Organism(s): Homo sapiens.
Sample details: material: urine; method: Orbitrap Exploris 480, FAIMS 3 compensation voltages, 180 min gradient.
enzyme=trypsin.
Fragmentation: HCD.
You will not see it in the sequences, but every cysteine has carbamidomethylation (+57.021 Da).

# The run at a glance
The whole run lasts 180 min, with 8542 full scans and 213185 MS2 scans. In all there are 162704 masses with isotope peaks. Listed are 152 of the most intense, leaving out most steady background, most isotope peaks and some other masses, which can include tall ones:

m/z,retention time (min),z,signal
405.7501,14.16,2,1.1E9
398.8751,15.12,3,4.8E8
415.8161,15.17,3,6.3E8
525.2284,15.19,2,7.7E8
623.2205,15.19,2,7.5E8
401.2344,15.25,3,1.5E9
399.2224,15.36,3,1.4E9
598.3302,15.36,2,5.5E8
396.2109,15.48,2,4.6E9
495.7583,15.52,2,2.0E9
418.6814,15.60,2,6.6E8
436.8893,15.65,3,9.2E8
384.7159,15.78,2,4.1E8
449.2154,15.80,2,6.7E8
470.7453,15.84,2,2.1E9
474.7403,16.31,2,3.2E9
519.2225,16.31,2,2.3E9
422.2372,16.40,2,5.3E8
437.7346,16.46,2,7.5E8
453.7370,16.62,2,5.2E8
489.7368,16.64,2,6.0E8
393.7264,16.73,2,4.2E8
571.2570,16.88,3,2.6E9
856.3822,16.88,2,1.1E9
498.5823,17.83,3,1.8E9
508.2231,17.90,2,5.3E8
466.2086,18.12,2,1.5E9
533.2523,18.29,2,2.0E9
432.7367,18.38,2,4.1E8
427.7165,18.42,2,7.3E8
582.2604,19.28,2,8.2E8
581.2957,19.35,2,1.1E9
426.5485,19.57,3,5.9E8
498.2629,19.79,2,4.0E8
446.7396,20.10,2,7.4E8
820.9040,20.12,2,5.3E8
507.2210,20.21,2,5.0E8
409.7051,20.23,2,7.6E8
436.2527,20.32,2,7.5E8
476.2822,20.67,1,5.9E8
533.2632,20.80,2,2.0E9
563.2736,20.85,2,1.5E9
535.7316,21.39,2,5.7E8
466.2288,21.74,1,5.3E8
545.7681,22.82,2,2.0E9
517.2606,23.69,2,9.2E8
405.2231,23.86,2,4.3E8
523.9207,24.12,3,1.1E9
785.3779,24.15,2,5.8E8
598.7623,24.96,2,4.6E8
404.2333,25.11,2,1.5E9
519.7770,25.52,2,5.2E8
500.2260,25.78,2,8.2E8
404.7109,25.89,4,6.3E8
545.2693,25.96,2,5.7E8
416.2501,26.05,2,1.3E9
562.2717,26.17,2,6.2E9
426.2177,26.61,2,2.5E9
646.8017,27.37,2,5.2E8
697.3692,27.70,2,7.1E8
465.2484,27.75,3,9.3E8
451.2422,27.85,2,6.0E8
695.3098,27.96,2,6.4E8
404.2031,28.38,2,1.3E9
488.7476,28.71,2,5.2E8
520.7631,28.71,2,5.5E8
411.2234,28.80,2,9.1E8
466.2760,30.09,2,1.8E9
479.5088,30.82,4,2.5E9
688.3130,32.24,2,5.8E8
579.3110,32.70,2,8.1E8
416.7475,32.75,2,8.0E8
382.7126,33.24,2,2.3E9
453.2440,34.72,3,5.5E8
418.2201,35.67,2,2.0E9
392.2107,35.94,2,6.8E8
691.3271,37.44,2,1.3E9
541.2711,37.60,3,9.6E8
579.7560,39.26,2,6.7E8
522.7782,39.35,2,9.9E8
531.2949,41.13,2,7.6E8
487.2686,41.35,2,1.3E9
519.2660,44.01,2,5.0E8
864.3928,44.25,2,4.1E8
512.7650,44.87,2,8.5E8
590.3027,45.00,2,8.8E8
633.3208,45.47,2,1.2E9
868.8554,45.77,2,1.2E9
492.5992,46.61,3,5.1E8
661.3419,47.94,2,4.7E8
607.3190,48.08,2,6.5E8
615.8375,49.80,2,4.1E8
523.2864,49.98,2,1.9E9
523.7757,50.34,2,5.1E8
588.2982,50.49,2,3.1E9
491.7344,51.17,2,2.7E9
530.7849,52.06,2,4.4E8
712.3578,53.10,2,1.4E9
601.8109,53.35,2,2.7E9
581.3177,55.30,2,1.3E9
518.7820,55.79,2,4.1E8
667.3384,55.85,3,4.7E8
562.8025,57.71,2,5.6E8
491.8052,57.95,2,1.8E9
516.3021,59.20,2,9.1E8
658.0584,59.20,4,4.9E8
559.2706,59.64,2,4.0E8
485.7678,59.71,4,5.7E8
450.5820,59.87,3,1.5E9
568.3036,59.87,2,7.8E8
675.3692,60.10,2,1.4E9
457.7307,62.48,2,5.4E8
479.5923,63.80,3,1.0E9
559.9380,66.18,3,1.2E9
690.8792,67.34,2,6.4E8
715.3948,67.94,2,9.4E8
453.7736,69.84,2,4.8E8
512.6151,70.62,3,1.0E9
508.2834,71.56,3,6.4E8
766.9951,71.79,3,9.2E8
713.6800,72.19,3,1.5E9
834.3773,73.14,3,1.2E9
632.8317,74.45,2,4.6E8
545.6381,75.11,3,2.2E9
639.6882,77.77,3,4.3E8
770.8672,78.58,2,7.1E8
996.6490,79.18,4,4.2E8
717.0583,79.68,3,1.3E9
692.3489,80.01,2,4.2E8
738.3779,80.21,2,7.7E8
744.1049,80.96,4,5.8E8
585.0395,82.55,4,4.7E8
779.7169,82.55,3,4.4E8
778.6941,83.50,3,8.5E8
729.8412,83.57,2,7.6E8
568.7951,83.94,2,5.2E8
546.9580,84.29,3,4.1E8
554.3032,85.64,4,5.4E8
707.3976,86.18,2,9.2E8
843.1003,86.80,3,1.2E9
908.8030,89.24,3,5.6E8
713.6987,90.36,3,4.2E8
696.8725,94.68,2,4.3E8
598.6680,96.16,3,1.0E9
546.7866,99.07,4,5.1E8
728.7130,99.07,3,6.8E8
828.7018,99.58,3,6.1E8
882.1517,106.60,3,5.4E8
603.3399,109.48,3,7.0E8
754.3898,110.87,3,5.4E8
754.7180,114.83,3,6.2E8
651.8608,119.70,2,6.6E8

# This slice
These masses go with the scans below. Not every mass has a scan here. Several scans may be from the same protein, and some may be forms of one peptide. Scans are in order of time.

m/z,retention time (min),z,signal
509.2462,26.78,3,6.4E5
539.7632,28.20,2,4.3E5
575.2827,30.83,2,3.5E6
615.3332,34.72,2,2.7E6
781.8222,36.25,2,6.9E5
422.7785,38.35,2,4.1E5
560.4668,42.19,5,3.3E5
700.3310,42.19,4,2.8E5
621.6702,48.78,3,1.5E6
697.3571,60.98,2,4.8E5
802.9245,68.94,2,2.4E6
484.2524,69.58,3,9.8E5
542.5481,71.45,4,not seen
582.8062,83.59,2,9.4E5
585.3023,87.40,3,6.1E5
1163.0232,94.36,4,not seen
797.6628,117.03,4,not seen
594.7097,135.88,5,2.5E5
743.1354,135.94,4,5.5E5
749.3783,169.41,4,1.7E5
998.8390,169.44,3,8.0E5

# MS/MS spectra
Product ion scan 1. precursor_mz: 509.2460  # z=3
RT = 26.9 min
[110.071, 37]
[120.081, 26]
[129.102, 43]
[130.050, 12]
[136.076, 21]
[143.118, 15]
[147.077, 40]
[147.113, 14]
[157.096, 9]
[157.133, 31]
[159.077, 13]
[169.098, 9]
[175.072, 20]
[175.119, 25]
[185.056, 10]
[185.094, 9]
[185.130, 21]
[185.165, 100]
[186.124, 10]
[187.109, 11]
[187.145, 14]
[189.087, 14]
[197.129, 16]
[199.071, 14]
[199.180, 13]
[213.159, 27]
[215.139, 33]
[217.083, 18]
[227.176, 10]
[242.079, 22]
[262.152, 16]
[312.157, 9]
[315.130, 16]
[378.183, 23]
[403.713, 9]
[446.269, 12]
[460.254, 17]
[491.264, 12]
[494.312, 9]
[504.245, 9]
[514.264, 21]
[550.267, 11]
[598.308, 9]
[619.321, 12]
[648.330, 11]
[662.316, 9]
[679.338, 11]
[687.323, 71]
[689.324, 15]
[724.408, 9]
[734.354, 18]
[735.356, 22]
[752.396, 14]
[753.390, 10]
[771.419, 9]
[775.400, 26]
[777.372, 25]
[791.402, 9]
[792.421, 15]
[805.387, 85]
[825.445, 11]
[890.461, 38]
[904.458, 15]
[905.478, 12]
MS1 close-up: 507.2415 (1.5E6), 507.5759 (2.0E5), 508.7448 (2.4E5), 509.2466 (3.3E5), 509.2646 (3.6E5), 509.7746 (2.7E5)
Ranked matches:
#1 DSGAPAHLESN(deam)ATVR (confidence 0.95)
Peak annotations:
mz,ion
110.071,Imm-H
175.072,a2
175.119,y1
185.056,b2-18
242.079,b3-18
446.269,y4
514.264,y9(2+)
598.308,y11(2+)
648.330,y6
777.372,y7
890.461,y8

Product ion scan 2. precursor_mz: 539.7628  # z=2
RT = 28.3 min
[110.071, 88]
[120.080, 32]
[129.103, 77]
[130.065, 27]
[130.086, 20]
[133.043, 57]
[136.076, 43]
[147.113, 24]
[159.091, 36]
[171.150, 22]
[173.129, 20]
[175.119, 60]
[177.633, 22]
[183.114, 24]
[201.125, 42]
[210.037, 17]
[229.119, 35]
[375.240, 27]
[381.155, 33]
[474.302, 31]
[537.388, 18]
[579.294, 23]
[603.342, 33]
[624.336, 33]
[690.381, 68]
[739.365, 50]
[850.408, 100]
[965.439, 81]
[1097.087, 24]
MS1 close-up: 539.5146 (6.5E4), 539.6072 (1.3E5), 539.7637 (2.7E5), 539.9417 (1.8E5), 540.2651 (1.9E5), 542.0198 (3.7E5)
Ranked matches:
#1 LDCSEVTVR (confidence 0.99)
Peak annotations:
mz,ion
133.043,Imm-C(cam)
175.119,y1
201.125,a2
229.119,b2
375.240,y3
474.302,y4
603.342,y5
690.381,y6
850.408,y7
965.439,y8

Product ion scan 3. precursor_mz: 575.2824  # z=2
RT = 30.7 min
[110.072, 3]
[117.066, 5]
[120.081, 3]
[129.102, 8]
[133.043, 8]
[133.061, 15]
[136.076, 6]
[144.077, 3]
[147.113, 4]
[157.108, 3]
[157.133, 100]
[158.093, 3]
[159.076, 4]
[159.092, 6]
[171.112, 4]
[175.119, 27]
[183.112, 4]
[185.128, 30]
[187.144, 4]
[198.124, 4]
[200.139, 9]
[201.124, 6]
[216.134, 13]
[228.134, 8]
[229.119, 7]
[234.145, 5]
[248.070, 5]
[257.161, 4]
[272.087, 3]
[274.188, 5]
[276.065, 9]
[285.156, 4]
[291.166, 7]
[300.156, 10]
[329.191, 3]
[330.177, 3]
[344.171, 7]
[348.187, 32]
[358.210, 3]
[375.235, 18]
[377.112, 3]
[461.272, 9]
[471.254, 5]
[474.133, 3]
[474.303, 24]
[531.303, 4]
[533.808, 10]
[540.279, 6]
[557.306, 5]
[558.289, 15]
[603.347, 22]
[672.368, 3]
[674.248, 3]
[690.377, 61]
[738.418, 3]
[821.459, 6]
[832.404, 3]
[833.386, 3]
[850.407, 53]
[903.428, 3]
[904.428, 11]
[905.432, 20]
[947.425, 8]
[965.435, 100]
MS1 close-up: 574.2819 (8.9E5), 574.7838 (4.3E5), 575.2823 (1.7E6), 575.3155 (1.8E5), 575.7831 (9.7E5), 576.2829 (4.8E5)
Against scan 2, this peptide measures about 71.04 Da heavier. Recurring here: scan 2's y1, y3, y4, y5, y6, y7 and y8. Moved by the same mass: scan 2's b2 to 300.156 (b3 here).
Ranked matches:
#1 ALDCSEVTVR (confidence 0.99)
Peak annotations:
mz,ion
133.043,Imm-C(cam)
157.108,y1-18
157.133,a2
158.093,y1-17
175.119,y1
183.112,internal VT-18
185.128,b2
201.124,internal VT
229.119,internal LD
248.070,internal CS
257.161,y2-17
274.188,y2
276.065,internal DC
300.156,b3
358.210,y3-17
375.235,y3
377.112,internal CSE
474.303,y4
603.347,y5
672.368,y6-18
690.377,y6
832.404,y7-18
833.386,y7-17
850.407,y7
947.425,y8-18
965.435,y8

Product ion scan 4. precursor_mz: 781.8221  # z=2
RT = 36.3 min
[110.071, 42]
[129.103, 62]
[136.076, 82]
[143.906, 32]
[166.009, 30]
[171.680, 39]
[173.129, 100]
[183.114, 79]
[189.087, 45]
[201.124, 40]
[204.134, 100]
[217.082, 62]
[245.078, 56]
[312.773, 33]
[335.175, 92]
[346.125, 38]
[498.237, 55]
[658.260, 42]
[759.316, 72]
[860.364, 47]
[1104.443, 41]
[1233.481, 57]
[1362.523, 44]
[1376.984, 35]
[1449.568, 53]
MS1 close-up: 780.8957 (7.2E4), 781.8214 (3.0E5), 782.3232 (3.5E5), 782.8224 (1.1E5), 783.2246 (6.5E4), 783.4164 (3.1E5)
Ranked matches:
#1 ISEEN(deam)ETTCYMGK (confidence 0.95)
Peak annotations:
mz,ion
129.103,y1-18
136.076,Imm-Y
173.129,a2
183.114,b2-18
189.087,internal SE-28
201.124,b2
204.134,y2
217.082,internal SE
245.078,internal EN(deam)
335.175,y3
346.125,internal SEE
498.237,y4
759.316,y6
860.364,y7
1104.443,y9
1233.481,y10
1362.523,y11
1449.568,y12

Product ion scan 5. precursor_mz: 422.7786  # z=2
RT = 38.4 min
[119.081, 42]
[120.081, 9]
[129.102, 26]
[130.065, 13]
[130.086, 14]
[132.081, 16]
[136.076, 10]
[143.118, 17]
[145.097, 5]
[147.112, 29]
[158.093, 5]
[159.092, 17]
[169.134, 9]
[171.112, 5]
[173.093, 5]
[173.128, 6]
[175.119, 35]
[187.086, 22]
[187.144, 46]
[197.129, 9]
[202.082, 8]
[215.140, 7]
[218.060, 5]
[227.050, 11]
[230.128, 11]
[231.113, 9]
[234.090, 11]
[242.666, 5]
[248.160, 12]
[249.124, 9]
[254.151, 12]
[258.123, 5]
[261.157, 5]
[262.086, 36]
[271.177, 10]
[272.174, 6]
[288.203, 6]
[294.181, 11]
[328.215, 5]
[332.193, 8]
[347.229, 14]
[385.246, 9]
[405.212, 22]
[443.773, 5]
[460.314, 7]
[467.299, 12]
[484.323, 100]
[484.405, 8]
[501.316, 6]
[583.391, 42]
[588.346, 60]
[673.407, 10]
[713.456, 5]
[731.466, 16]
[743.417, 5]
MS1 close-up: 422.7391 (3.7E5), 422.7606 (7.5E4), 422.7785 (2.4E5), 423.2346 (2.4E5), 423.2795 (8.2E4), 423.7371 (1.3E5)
Ranked matches:
#1 IGTLIVTK (confidence 0.99)
Peak annotations:
mz,ion
129.102,y1-18
130.086,y1-17
143.118,a2
147.112,y1
171.112,b2
248.160,y2
254.151,b3-18
347.229,y3
385.246,b4
460.314,y4
713.456,y7-18
731.466,y7

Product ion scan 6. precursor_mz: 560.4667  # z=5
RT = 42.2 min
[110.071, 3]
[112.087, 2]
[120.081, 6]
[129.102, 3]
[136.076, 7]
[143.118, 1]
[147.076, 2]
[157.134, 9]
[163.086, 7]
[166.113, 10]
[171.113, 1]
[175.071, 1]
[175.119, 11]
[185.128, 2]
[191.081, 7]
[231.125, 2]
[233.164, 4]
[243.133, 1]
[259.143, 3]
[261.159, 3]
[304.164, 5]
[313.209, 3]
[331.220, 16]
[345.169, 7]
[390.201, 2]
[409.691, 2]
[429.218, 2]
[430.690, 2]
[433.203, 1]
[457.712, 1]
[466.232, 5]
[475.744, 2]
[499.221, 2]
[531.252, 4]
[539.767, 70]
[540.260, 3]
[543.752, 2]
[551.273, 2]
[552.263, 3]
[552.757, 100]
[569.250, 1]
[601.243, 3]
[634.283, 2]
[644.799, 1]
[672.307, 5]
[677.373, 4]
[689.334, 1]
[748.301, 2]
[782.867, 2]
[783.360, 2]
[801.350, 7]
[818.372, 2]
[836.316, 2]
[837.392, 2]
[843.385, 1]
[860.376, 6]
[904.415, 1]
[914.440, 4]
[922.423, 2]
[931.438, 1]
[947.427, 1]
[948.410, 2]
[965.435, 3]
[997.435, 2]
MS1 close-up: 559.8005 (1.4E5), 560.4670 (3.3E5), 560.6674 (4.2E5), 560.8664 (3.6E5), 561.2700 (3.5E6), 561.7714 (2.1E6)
Ranked matches:
#1 AISSNM(ox)REDITYLYKHPEGSDAER (confidence 0.90)
Peak annotations:
mz,ion
110.071,Imm-H
112.087,Imm-R-17
136.076,Imm-Y
157.134,a2
175.119,y1
185.128,b2
304.164,y2
430.690,y8(2+)
499.221,y9(2+)
634.283,y6
644.799,y11(2+)
782.867,y13(2+)
837.392,b14(2+)
860.376,y8
997.435,y9

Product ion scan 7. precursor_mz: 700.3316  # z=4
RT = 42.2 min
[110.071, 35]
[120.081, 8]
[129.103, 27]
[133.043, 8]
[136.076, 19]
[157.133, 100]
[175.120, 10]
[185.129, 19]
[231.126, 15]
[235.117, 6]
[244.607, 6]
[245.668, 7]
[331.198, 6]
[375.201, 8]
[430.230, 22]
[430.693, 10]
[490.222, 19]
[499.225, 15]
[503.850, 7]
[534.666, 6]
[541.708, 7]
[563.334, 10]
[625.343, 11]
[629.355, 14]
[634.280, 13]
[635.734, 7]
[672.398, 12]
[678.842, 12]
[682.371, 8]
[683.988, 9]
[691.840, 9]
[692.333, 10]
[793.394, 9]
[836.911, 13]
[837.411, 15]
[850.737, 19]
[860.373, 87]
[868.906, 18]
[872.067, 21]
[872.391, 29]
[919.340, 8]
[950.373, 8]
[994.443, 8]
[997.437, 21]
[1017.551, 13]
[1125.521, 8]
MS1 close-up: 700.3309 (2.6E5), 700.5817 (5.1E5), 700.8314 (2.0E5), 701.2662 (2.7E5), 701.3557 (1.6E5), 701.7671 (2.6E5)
Same neutral mass as scan 6, in a different charge state and at about the same time. The peaks in common include that scan's b2, y1, y6, y8, y8(2+), y9 and y9(2+).
Ranked matches:
#1 AISSNM(ox)REDITYLYKHPEGSDAER (confidence 0.90)
Peak annotations:
mz,ion
110.071,Imm-H
136.076,Imm-Y
157.133,a2
175.120,y1
185.129,b2
375.201,y3
430.693,y8(2+)
490.222,y4
499.225,y9(2+)
634.280,y6
692.333,y12-18(2+)
860.373,y8
872.067,y22(3+)
997.437,y9
1125.521,y10

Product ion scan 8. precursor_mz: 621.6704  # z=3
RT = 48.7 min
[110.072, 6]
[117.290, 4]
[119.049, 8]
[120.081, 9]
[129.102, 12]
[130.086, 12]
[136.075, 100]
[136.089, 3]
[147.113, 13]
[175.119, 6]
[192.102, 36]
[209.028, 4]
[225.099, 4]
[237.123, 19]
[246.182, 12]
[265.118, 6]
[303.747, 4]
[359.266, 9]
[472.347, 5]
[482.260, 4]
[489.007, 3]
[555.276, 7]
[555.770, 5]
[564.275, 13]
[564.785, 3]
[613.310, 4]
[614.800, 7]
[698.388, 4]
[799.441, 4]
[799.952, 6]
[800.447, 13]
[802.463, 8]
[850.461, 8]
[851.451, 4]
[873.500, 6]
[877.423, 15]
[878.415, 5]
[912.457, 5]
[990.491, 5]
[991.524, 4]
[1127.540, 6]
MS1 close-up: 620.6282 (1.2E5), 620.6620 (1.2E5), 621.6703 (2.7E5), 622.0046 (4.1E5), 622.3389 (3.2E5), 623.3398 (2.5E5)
Ranked matches:
#1 YTGTRPSNLANN(deam)TILVK (confidence 0.50)
#2 YTGTRPSNLAN(deam)NTILVK (confidence 0.45)
Peak annotations under the best match:
mz,ion
129.102,y1-18
130.086,y1-17
136.075,Imm-Y
147.113,y1
237.123,a2
246.182,y2
265.118,b2
359.266,y3
472.347,y4
799.952,y15(2+)
802.463,y7
850.461,y16(2+)
873.500,y8
877.423,b8
990.491,b9

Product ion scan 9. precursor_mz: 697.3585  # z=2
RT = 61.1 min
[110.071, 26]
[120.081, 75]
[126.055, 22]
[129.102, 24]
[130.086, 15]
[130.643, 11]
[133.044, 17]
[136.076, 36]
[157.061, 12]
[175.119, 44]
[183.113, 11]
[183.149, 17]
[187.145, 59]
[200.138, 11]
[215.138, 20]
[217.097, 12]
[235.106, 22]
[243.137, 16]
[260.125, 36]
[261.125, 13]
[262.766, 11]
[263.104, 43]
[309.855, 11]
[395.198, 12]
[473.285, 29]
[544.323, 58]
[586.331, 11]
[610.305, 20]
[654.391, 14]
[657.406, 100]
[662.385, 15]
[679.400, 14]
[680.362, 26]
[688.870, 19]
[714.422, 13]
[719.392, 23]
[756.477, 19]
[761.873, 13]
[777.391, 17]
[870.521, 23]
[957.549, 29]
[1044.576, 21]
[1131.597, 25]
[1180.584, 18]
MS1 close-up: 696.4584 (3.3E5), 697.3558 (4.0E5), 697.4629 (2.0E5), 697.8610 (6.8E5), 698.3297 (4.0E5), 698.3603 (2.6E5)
Ranked matches:
#1 FDSSSNVLAGQLR (confidence 0.99)
Peak annotations:
mz,ion
120.081,Imm-F
175.119,y1
235.106,a2
263.104,b2
473.285,y4
544.323,y5
657.406,y6
756.477,y7
870.521,y8
957.549,y9
1044.576,y10

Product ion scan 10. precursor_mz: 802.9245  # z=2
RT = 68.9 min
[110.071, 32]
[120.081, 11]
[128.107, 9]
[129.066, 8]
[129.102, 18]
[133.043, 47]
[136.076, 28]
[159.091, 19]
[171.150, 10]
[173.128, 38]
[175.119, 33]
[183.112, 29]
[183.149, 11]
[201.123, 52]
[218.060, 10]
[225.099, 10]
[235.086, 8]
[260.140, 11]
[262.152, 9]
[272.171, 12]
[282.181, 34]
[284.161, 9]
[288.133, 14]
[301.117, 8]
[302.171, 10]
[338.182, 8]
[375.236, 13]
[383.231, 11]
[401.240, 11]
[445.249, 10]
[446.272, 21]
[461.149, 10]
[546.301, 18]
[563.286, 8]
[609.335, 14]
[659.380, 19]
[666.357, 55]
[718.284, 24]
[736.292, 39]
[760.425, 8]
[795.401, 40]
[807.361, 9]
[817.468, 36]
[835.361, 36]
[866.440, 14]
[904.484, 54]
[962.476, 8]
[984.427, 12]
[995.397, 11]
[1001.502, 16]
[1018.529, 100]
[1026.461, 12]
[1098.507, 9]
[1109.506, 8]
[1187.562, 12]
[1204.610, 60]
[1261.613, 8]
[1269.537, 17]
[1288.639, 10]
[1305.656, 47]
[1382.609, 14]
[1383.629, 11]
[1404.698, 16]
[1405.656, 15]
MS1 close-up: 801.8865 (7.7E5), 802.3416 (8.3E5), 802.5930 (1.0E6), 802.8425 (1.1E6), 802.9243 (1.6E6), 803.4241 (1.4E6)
Ranked matches:
#1 VTVTWNSGTLTNGVR (confidence 0.99)
Peak annotations:
mz,ion
159.091,Imm-W
173.128,a2
175.119,y1
183.112,b2-18
201.123,b2
260.140,internal TW-28
282.181,b3-18
284.161,internal TVT-18
288.133,internal TW
302.171,internal TVT
383.231,b4-18
401.240,b4
445.249,y4
546.301,y5
659.380,y6
760.425,y7
904.484,y9
1001.502,y10-17
1018.529,y10
1187.562,y11-17
1204.610,y11
1288.639,y12-17
1305.656,y12

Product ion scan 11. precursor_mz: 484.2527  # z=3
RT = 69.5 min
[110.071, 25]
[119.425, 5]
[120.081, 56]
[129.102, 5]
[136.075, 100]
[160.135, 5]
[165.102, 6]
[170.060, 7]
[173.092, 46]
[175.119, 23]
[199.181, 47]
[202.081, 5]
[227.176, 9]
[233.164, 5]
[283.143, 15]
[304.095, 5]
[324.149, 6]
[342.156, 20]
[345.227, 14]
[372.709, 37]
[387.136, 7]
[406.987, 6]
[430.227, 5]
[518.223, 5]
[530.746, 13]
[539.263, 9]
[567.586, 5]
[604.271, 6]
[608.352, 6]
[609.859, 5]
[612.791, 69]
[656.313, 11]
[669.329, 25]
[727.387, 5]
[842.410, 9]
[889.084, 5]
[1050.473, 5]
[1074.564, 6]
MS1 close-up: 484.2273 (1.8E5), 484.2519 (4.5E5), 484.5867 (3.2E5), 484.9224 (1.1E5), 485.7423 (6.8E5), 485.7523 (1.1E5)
Ranked matches: no peptide assigned

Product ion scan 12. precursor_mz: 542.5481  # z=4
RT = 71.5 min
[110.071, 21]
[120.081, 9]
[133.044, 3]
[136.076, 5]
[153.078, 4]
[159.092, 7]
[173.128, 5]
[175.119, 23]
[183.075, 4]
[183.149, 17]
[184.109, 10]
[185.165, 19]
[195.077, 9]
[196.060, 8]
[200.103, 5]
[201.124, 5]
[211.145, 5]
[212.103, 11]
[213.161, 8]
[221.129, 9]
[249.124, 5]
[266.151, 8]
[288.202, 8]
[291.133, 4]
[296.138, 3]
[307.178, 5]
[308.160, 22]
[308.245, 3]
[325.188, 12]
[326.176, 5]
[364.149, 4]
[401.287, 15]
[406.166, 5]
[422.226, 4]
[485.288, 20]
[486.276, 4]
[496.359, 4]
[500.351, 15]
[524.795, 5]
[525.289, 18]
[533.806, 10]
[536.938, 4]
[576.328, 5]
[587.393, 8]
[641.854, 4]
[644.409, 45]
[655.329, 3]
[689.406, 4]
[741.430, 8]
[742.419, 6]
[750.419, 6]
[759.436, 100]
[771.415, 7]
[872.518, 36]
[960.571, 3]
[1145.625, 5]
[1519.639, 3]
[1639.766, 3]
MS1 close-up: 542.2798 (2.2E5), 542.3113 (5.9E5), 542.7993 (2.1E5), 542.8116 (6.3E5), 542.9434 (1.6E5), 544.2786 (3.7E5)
Ranked matches: not identified
Seems to contain ions of: NPLDGSVLLR, charge 2, m/z 542.31; its peaks: y1 175.119, b2 212.103, y2 288.202, b3 325.188, y3 401.287, y6 644.409, y7 759.436, y8 872.518

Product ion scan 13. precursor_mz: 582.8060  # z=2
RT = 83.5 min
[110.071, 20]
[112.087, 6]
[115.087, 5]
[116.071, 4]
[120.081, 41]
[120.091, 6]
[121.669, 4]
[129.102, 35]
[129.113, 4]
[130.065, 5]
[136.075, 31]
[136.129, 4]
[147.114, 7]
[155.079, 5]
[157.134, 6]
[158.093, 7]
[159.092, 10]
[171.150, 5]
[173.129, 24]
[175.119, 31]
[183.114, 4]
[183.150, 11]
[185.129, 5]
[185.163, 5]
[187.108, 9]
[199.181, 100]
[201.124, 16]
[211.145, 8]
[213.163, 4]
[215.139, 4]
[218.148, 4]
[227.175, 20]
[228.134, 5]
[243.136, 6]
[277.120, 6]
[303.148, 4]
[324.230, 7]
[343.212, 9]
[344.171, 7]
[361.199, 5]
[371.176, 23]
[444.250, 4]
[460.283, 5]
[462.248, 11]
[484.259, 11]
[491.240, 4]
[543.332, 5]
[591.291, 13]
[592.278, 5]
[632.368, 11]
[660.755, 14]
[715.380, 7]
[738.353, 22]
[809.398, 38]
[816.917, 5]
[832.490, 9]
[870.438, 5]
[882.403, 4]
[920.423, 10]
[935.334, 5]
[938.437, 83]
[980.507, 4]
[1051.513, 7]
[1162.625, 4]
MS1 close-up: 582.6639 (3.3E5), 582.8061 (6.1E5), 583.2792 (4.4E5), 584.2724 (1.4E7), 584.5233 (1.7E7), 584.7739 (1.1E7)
Ranked matches:
#1 LIEAFETWR (confidence 0.99)
Peak annotations:
mz,ion
112.087,Imm-R-17
120.081,Imm-F
129.113,Imm-R
158.093,y1-17
159.092,Imm-W
175.119,y1
199.181,a2
215.139,internal IE-28
227.175,b2
243.136,internal IE
277.120,internal FE
344.171,y2-17
361.199,y2
462.248,y3
591.291,y4
738.353,y5
809.398,y6
920.423,y7-18
938.437,y7
1051.513,y8

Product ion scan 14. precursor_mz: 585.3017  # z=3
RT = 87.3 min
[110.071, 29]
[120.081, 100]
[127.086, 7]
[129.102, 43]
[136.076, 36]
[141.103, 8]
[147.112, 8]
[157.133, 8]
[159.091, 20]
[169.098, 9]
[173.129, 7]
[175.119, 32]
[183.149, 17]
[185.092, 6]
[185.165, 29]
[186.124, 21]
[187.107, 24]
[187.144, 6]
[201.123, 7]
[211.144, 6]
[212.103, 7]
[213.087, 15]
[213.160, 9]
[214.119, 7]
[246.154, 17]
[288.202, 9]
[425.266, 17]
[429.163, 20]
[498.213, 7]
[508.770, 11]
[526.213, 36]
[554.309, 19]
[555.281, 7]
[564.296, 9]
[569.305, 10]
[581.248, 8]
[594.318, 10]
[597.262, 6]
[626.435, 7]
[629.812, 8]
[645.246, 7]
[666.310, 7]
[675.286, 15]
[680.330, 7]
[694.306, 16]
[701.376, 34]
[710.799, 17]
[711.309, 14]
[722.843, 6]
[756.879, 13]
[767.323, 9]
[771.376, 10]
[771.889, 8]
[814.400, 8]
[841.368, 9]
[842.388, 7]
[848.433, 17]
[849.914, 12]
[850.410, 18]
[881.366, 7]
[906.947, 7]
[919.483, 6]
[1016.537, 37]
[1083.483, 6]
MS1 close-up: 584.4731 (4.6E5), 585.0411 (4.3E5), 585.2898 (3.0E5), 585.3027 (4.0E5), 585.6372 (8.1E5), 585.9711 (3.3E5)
Ranked matches:
#1 VLPPDTDPAFFEHLR (confidence 0.99)
Peak annotations:
mz,ion
110.071,Imm-H
120.081,Imm-F
175.119,y1
185.165,a2
213.160,b2
288.202,y2
425.266,y3
429.163,internal PDTD
508.770,y8(2+)
526.213,internal PPDTD
554.309,y4
701.376,y5
722.843,y12(2+)
771.376,y13(2+)
848.433,y6
919.483,y7
1016.537,y8

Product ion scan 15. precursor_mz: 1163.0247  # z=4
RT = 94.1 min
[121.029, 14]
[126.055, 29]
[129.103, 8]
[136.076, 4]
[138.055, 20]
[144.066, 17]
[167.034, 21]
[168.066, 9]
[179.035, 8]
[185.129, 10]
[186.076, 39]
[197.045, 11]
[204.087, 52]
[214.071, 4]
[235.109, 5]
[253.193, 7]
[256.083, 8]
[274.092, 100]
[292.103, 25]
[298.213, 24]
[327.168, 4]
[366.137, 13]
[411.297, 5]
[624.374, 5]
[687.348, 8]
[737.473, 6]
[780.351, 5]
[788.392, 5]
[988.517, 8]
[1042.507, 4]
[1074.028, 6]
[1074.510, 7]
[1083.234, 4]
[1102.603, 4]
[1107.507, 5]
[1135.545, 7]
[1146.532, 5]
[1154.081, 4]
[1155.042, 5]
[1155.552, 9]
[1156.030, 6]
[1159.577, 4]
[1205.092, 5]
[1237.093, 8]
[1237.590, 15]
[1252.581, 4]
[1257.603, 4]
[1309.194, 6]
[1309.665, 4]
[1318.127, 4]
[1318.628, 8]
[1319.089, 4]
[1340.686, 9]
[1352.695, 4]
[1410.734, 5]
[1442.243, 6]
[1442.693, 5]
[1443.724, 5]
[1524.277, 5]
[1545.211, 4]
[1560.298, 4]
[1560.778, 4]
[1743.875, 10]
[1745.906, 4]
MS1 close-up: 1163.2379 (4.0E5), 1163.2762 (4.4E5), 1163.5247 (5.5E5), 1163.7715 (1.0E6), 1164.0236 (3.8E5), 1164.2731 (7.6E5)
Ranked matches: unassigned

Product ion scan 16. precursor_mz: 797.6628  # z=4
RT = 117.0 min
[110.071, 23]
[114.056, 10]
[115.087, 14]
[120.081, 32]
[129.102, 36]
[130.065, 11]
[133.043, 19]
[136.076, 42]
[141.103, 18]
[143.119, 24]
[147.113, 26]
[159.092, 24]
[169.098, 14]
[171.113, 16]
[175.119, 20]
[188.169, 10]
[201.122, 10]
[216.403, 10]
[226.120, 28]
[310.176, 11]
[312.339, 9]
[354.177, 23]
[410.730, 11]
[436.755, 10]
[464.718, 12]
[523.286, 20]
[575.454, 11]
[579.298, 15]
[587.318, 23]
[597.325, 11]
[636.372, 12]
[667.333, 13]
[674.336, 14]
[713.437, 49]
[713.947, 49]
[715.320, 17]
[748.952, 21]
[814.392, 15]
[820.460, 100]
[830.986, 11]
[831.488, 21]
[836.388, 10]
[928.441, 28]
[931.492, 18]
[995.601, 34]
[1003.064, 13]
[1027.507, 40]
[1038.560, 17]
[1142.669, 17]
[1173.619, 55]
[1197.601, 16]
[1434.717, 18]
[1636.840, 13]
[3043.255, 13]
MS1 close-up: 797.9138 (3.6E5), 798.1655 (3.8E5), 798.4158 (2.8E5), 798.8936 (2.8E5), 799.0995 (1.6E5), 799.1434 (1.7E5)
Ranked matches:
#1 LAQEGSEVNVIGIGTSVVTCPQQPSLGGVYK (confidence 0.90)
Peak annotations:
mz,ion
129.102,y1-18
133.043,Imm-C(cam)
136.076,Imm-Y
143.119,internal IG-28
147.113,y1
171.113,internal IG
201.122,internal VT
226.120,internal PQ
310.176,y2
354.177,internal PQQ
410.730,y8(2+)
523.286,y5
587.318,y11(2+)
636.372,y6
667.333,y12(2+)
715.320,b7
814.392,b8
820.460,y8
928.441,b9
931.492,y9-17
1027.507,b10
1173.619,y11
1197.601,b12
1434.717,y13
1636.840,b17-18

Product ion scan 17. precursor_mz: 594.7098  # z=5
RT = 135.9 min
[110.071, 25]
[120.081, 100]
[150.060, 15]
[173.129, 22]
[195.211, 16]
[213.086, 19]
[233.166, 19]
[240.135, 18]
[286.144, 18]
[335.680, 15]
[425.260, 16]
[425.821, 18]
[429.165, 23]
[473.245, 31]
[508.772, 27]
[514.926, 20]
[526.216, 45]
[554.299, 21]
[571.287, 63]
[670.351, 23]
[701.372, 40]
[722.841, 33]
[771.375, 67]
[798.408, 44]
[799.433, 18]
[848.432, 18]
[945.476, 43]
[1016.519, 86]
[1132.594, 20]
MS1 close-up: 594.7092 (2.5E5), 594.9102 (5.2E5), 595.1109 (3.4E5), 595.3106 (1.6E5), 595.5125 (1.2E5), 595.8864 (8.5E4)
Against scan 14, this peptide measures about 1215.63 Da heavier. Recurring here: that scan's y3, y4, y5, y6, y8, y8(2+), y12(2+) and y13(2+).
Ranked matches:
#1 LRDADVQFLASVLPPDTDPAFFEHLR (confidence 0.90)
Peak annotations:
mz,ion
110.071,Imm-H
120.081,Imm-F
213.086,internal PD
286.144,b5(2+)
335.680,b6(2+)
425.260,y3
473.245,b8(2+)
508.772,y8(2+)
526.216,internal PPDTD
554.299,y4
571.287,b5
670.351,b6
701.372,y5
722.841,y12(2+)
771.375,y13(2+)
798.408,b7
848.432,y6
945.476,b8
1016.519,y8

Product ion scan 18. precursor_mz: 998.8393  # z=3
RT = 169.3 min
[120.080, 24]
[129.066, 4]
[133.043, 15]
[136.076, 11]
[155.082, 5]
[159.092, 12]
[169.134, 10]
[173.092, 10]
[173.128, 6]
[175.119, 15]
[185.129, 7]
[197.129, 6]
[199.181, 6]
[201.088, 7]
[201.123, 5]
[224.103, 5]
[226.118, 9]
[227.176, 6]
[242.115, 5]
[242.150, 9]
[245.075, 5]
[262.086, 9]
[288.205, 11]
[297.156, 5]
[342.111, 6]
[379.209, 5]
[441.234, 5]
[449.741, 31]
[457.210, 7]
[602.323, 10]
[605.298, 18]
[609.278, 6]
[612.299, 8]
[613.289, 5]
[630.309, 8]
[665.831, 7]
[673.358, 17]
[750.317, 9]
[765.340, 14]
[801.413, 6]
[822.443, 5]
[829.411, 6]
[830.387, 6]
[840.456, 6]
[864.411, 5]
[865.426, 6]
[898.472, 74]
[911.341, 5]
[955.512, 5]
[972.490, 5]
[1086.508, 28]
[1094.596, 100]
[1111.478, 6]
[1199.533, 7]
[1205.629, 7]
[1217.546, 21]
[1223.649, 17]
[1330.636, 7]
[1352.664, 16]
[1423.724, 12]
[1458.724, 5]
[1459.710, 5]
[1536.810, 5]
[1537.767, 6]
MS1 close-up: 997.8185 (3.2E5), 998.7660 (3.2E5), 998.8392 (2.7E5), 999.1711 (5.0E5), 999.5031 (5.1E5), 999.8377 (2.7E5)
Ranked matches:
#1 LLGSDGSPLMDMLQLAEEPVPQAGQELR (confidence 0.99)
Peak annotations:
mz,ion
129.066,internal AG
169.134,internal PV-28
173.092,internal AE-28
175.119,y1
185.129,internal LA
197.129,internal PV
199.181,a2
201.088,internal AE
224.103,internal GSP-18
226.118,internal PQ
227.176,b2
242.115,internal GSP
242.150,internal LQ
288.205,y2
297.156,internal PQA
441.234,y8-17(2+)
449.741,y8(2+)
457.210,internal PLMD
602.323,y5
612.299,b7-18
630.309,b7
673.358,y6
801.413,y7
822.443,b9-18
840.456,b9
898.472,y8
1086.508,b11
1094.596,y10
1199.533,b12-18
1205.629,y11-18
1217.546,b12
1223.649,y11
1330.636,b13
1352.664,y12
1423.724,y13
1458.724,b14
1536.810,y14

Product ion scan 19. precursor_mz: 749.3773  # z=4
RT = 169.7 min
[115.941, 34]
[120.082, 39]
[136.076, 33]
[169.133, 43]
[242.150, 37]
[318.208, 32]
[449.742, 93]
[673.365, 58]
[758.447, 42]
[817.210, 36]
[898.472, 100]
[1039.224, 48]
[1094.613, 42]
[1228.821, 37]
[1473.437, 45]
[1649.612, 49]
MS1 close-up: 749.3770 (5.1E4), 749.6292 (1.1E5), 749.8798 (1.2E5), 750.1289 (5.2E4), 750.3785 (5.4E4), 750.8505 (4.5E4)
The same neutral mass as scan 18, in a different charge state and at about the same time. The peaks in common include scan 18's y6, y8, y8(2+) and y10.
Ranked matches:
#1 LLGSDGSPLMDMLQLAEEPVPQAGQELR (confidence 0.60)
Peak annotations:
mz,ion
449.742,y8(2+)
673.365,y6
898.472,y8
1094.613,y10

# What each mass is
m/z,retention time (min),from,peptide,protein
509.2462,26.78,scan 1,DSGAPAHLESN(deam)ATVR,PCDH17
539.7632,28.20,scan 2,LDCSEVTVR,NAPRT
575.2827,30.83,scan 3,ALDCSEVTVR,NAPRT
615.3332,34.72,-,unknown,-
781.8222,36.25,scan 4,ISEEN(deam)ETTCYMGK,CFH
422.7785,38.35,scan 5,IGTLIVTK,TGM1
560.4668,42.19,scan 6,AISSNM(ox)REDITYLYKHPEGSDAER,TGM1
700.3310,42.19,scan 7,AISSNM(ox)REDITYLYKHPEGSDAER,TGM1
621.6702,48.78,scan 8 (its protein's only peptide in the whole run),YTGTRPSNLANN(deam)TILVK (site uncertain),UGT1A7 (or a close relative) (rests on one peptide)
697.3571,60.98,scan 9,FDSSSNVLAGQLR,NAPRT
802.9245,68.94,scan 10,VTVTWNSGTLTNGVR,-
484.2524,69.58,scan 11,unknown,-
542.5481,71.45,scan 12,unknown,-
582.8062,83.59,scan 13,LIEAFETWR,DPYS
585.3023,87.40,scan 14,VLPPDTDPAFFEHLR,NAPRT
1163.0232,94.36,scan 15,unknown,-
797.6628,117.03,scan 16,LAQEGSEVNVIGIGTSVVTCPQQPSLGGVYK,NAPRT
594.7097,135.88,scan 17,LRDADVQFLASVLPPDTDPAFFEHLR,NAPRT
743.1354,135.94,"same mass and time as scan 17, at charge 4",LRDADVQFLASVLPPDTDPAFFEHLR,NAPRT
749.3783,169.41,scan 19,LLGSDGSPLMDMLQLAEEPVPQAGQELR (uncertain),"NAPRT, if the peptide is right"
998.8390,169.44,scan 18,LLGSDGSPLMDMLQLAEEPVPQAGQELR,NAPRT

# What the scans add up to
- Scans 2, 3, 9, 14, 16, 17 and 18: 7 peptides of Nicotinate phosphoribosyltransferase (NAPRT, Q6XQN6). These scans cover residues 72-107, 191-203, 366-396 and 426-453 of its 538 residues. Scan 19 may belong here too.
- Scans 5, 6 and 7: 2 peptides of Protein-glutamine gamma-glutamyltransferase K (TGM1, P22735). These scans cover residues 523-554 of its 817 residues.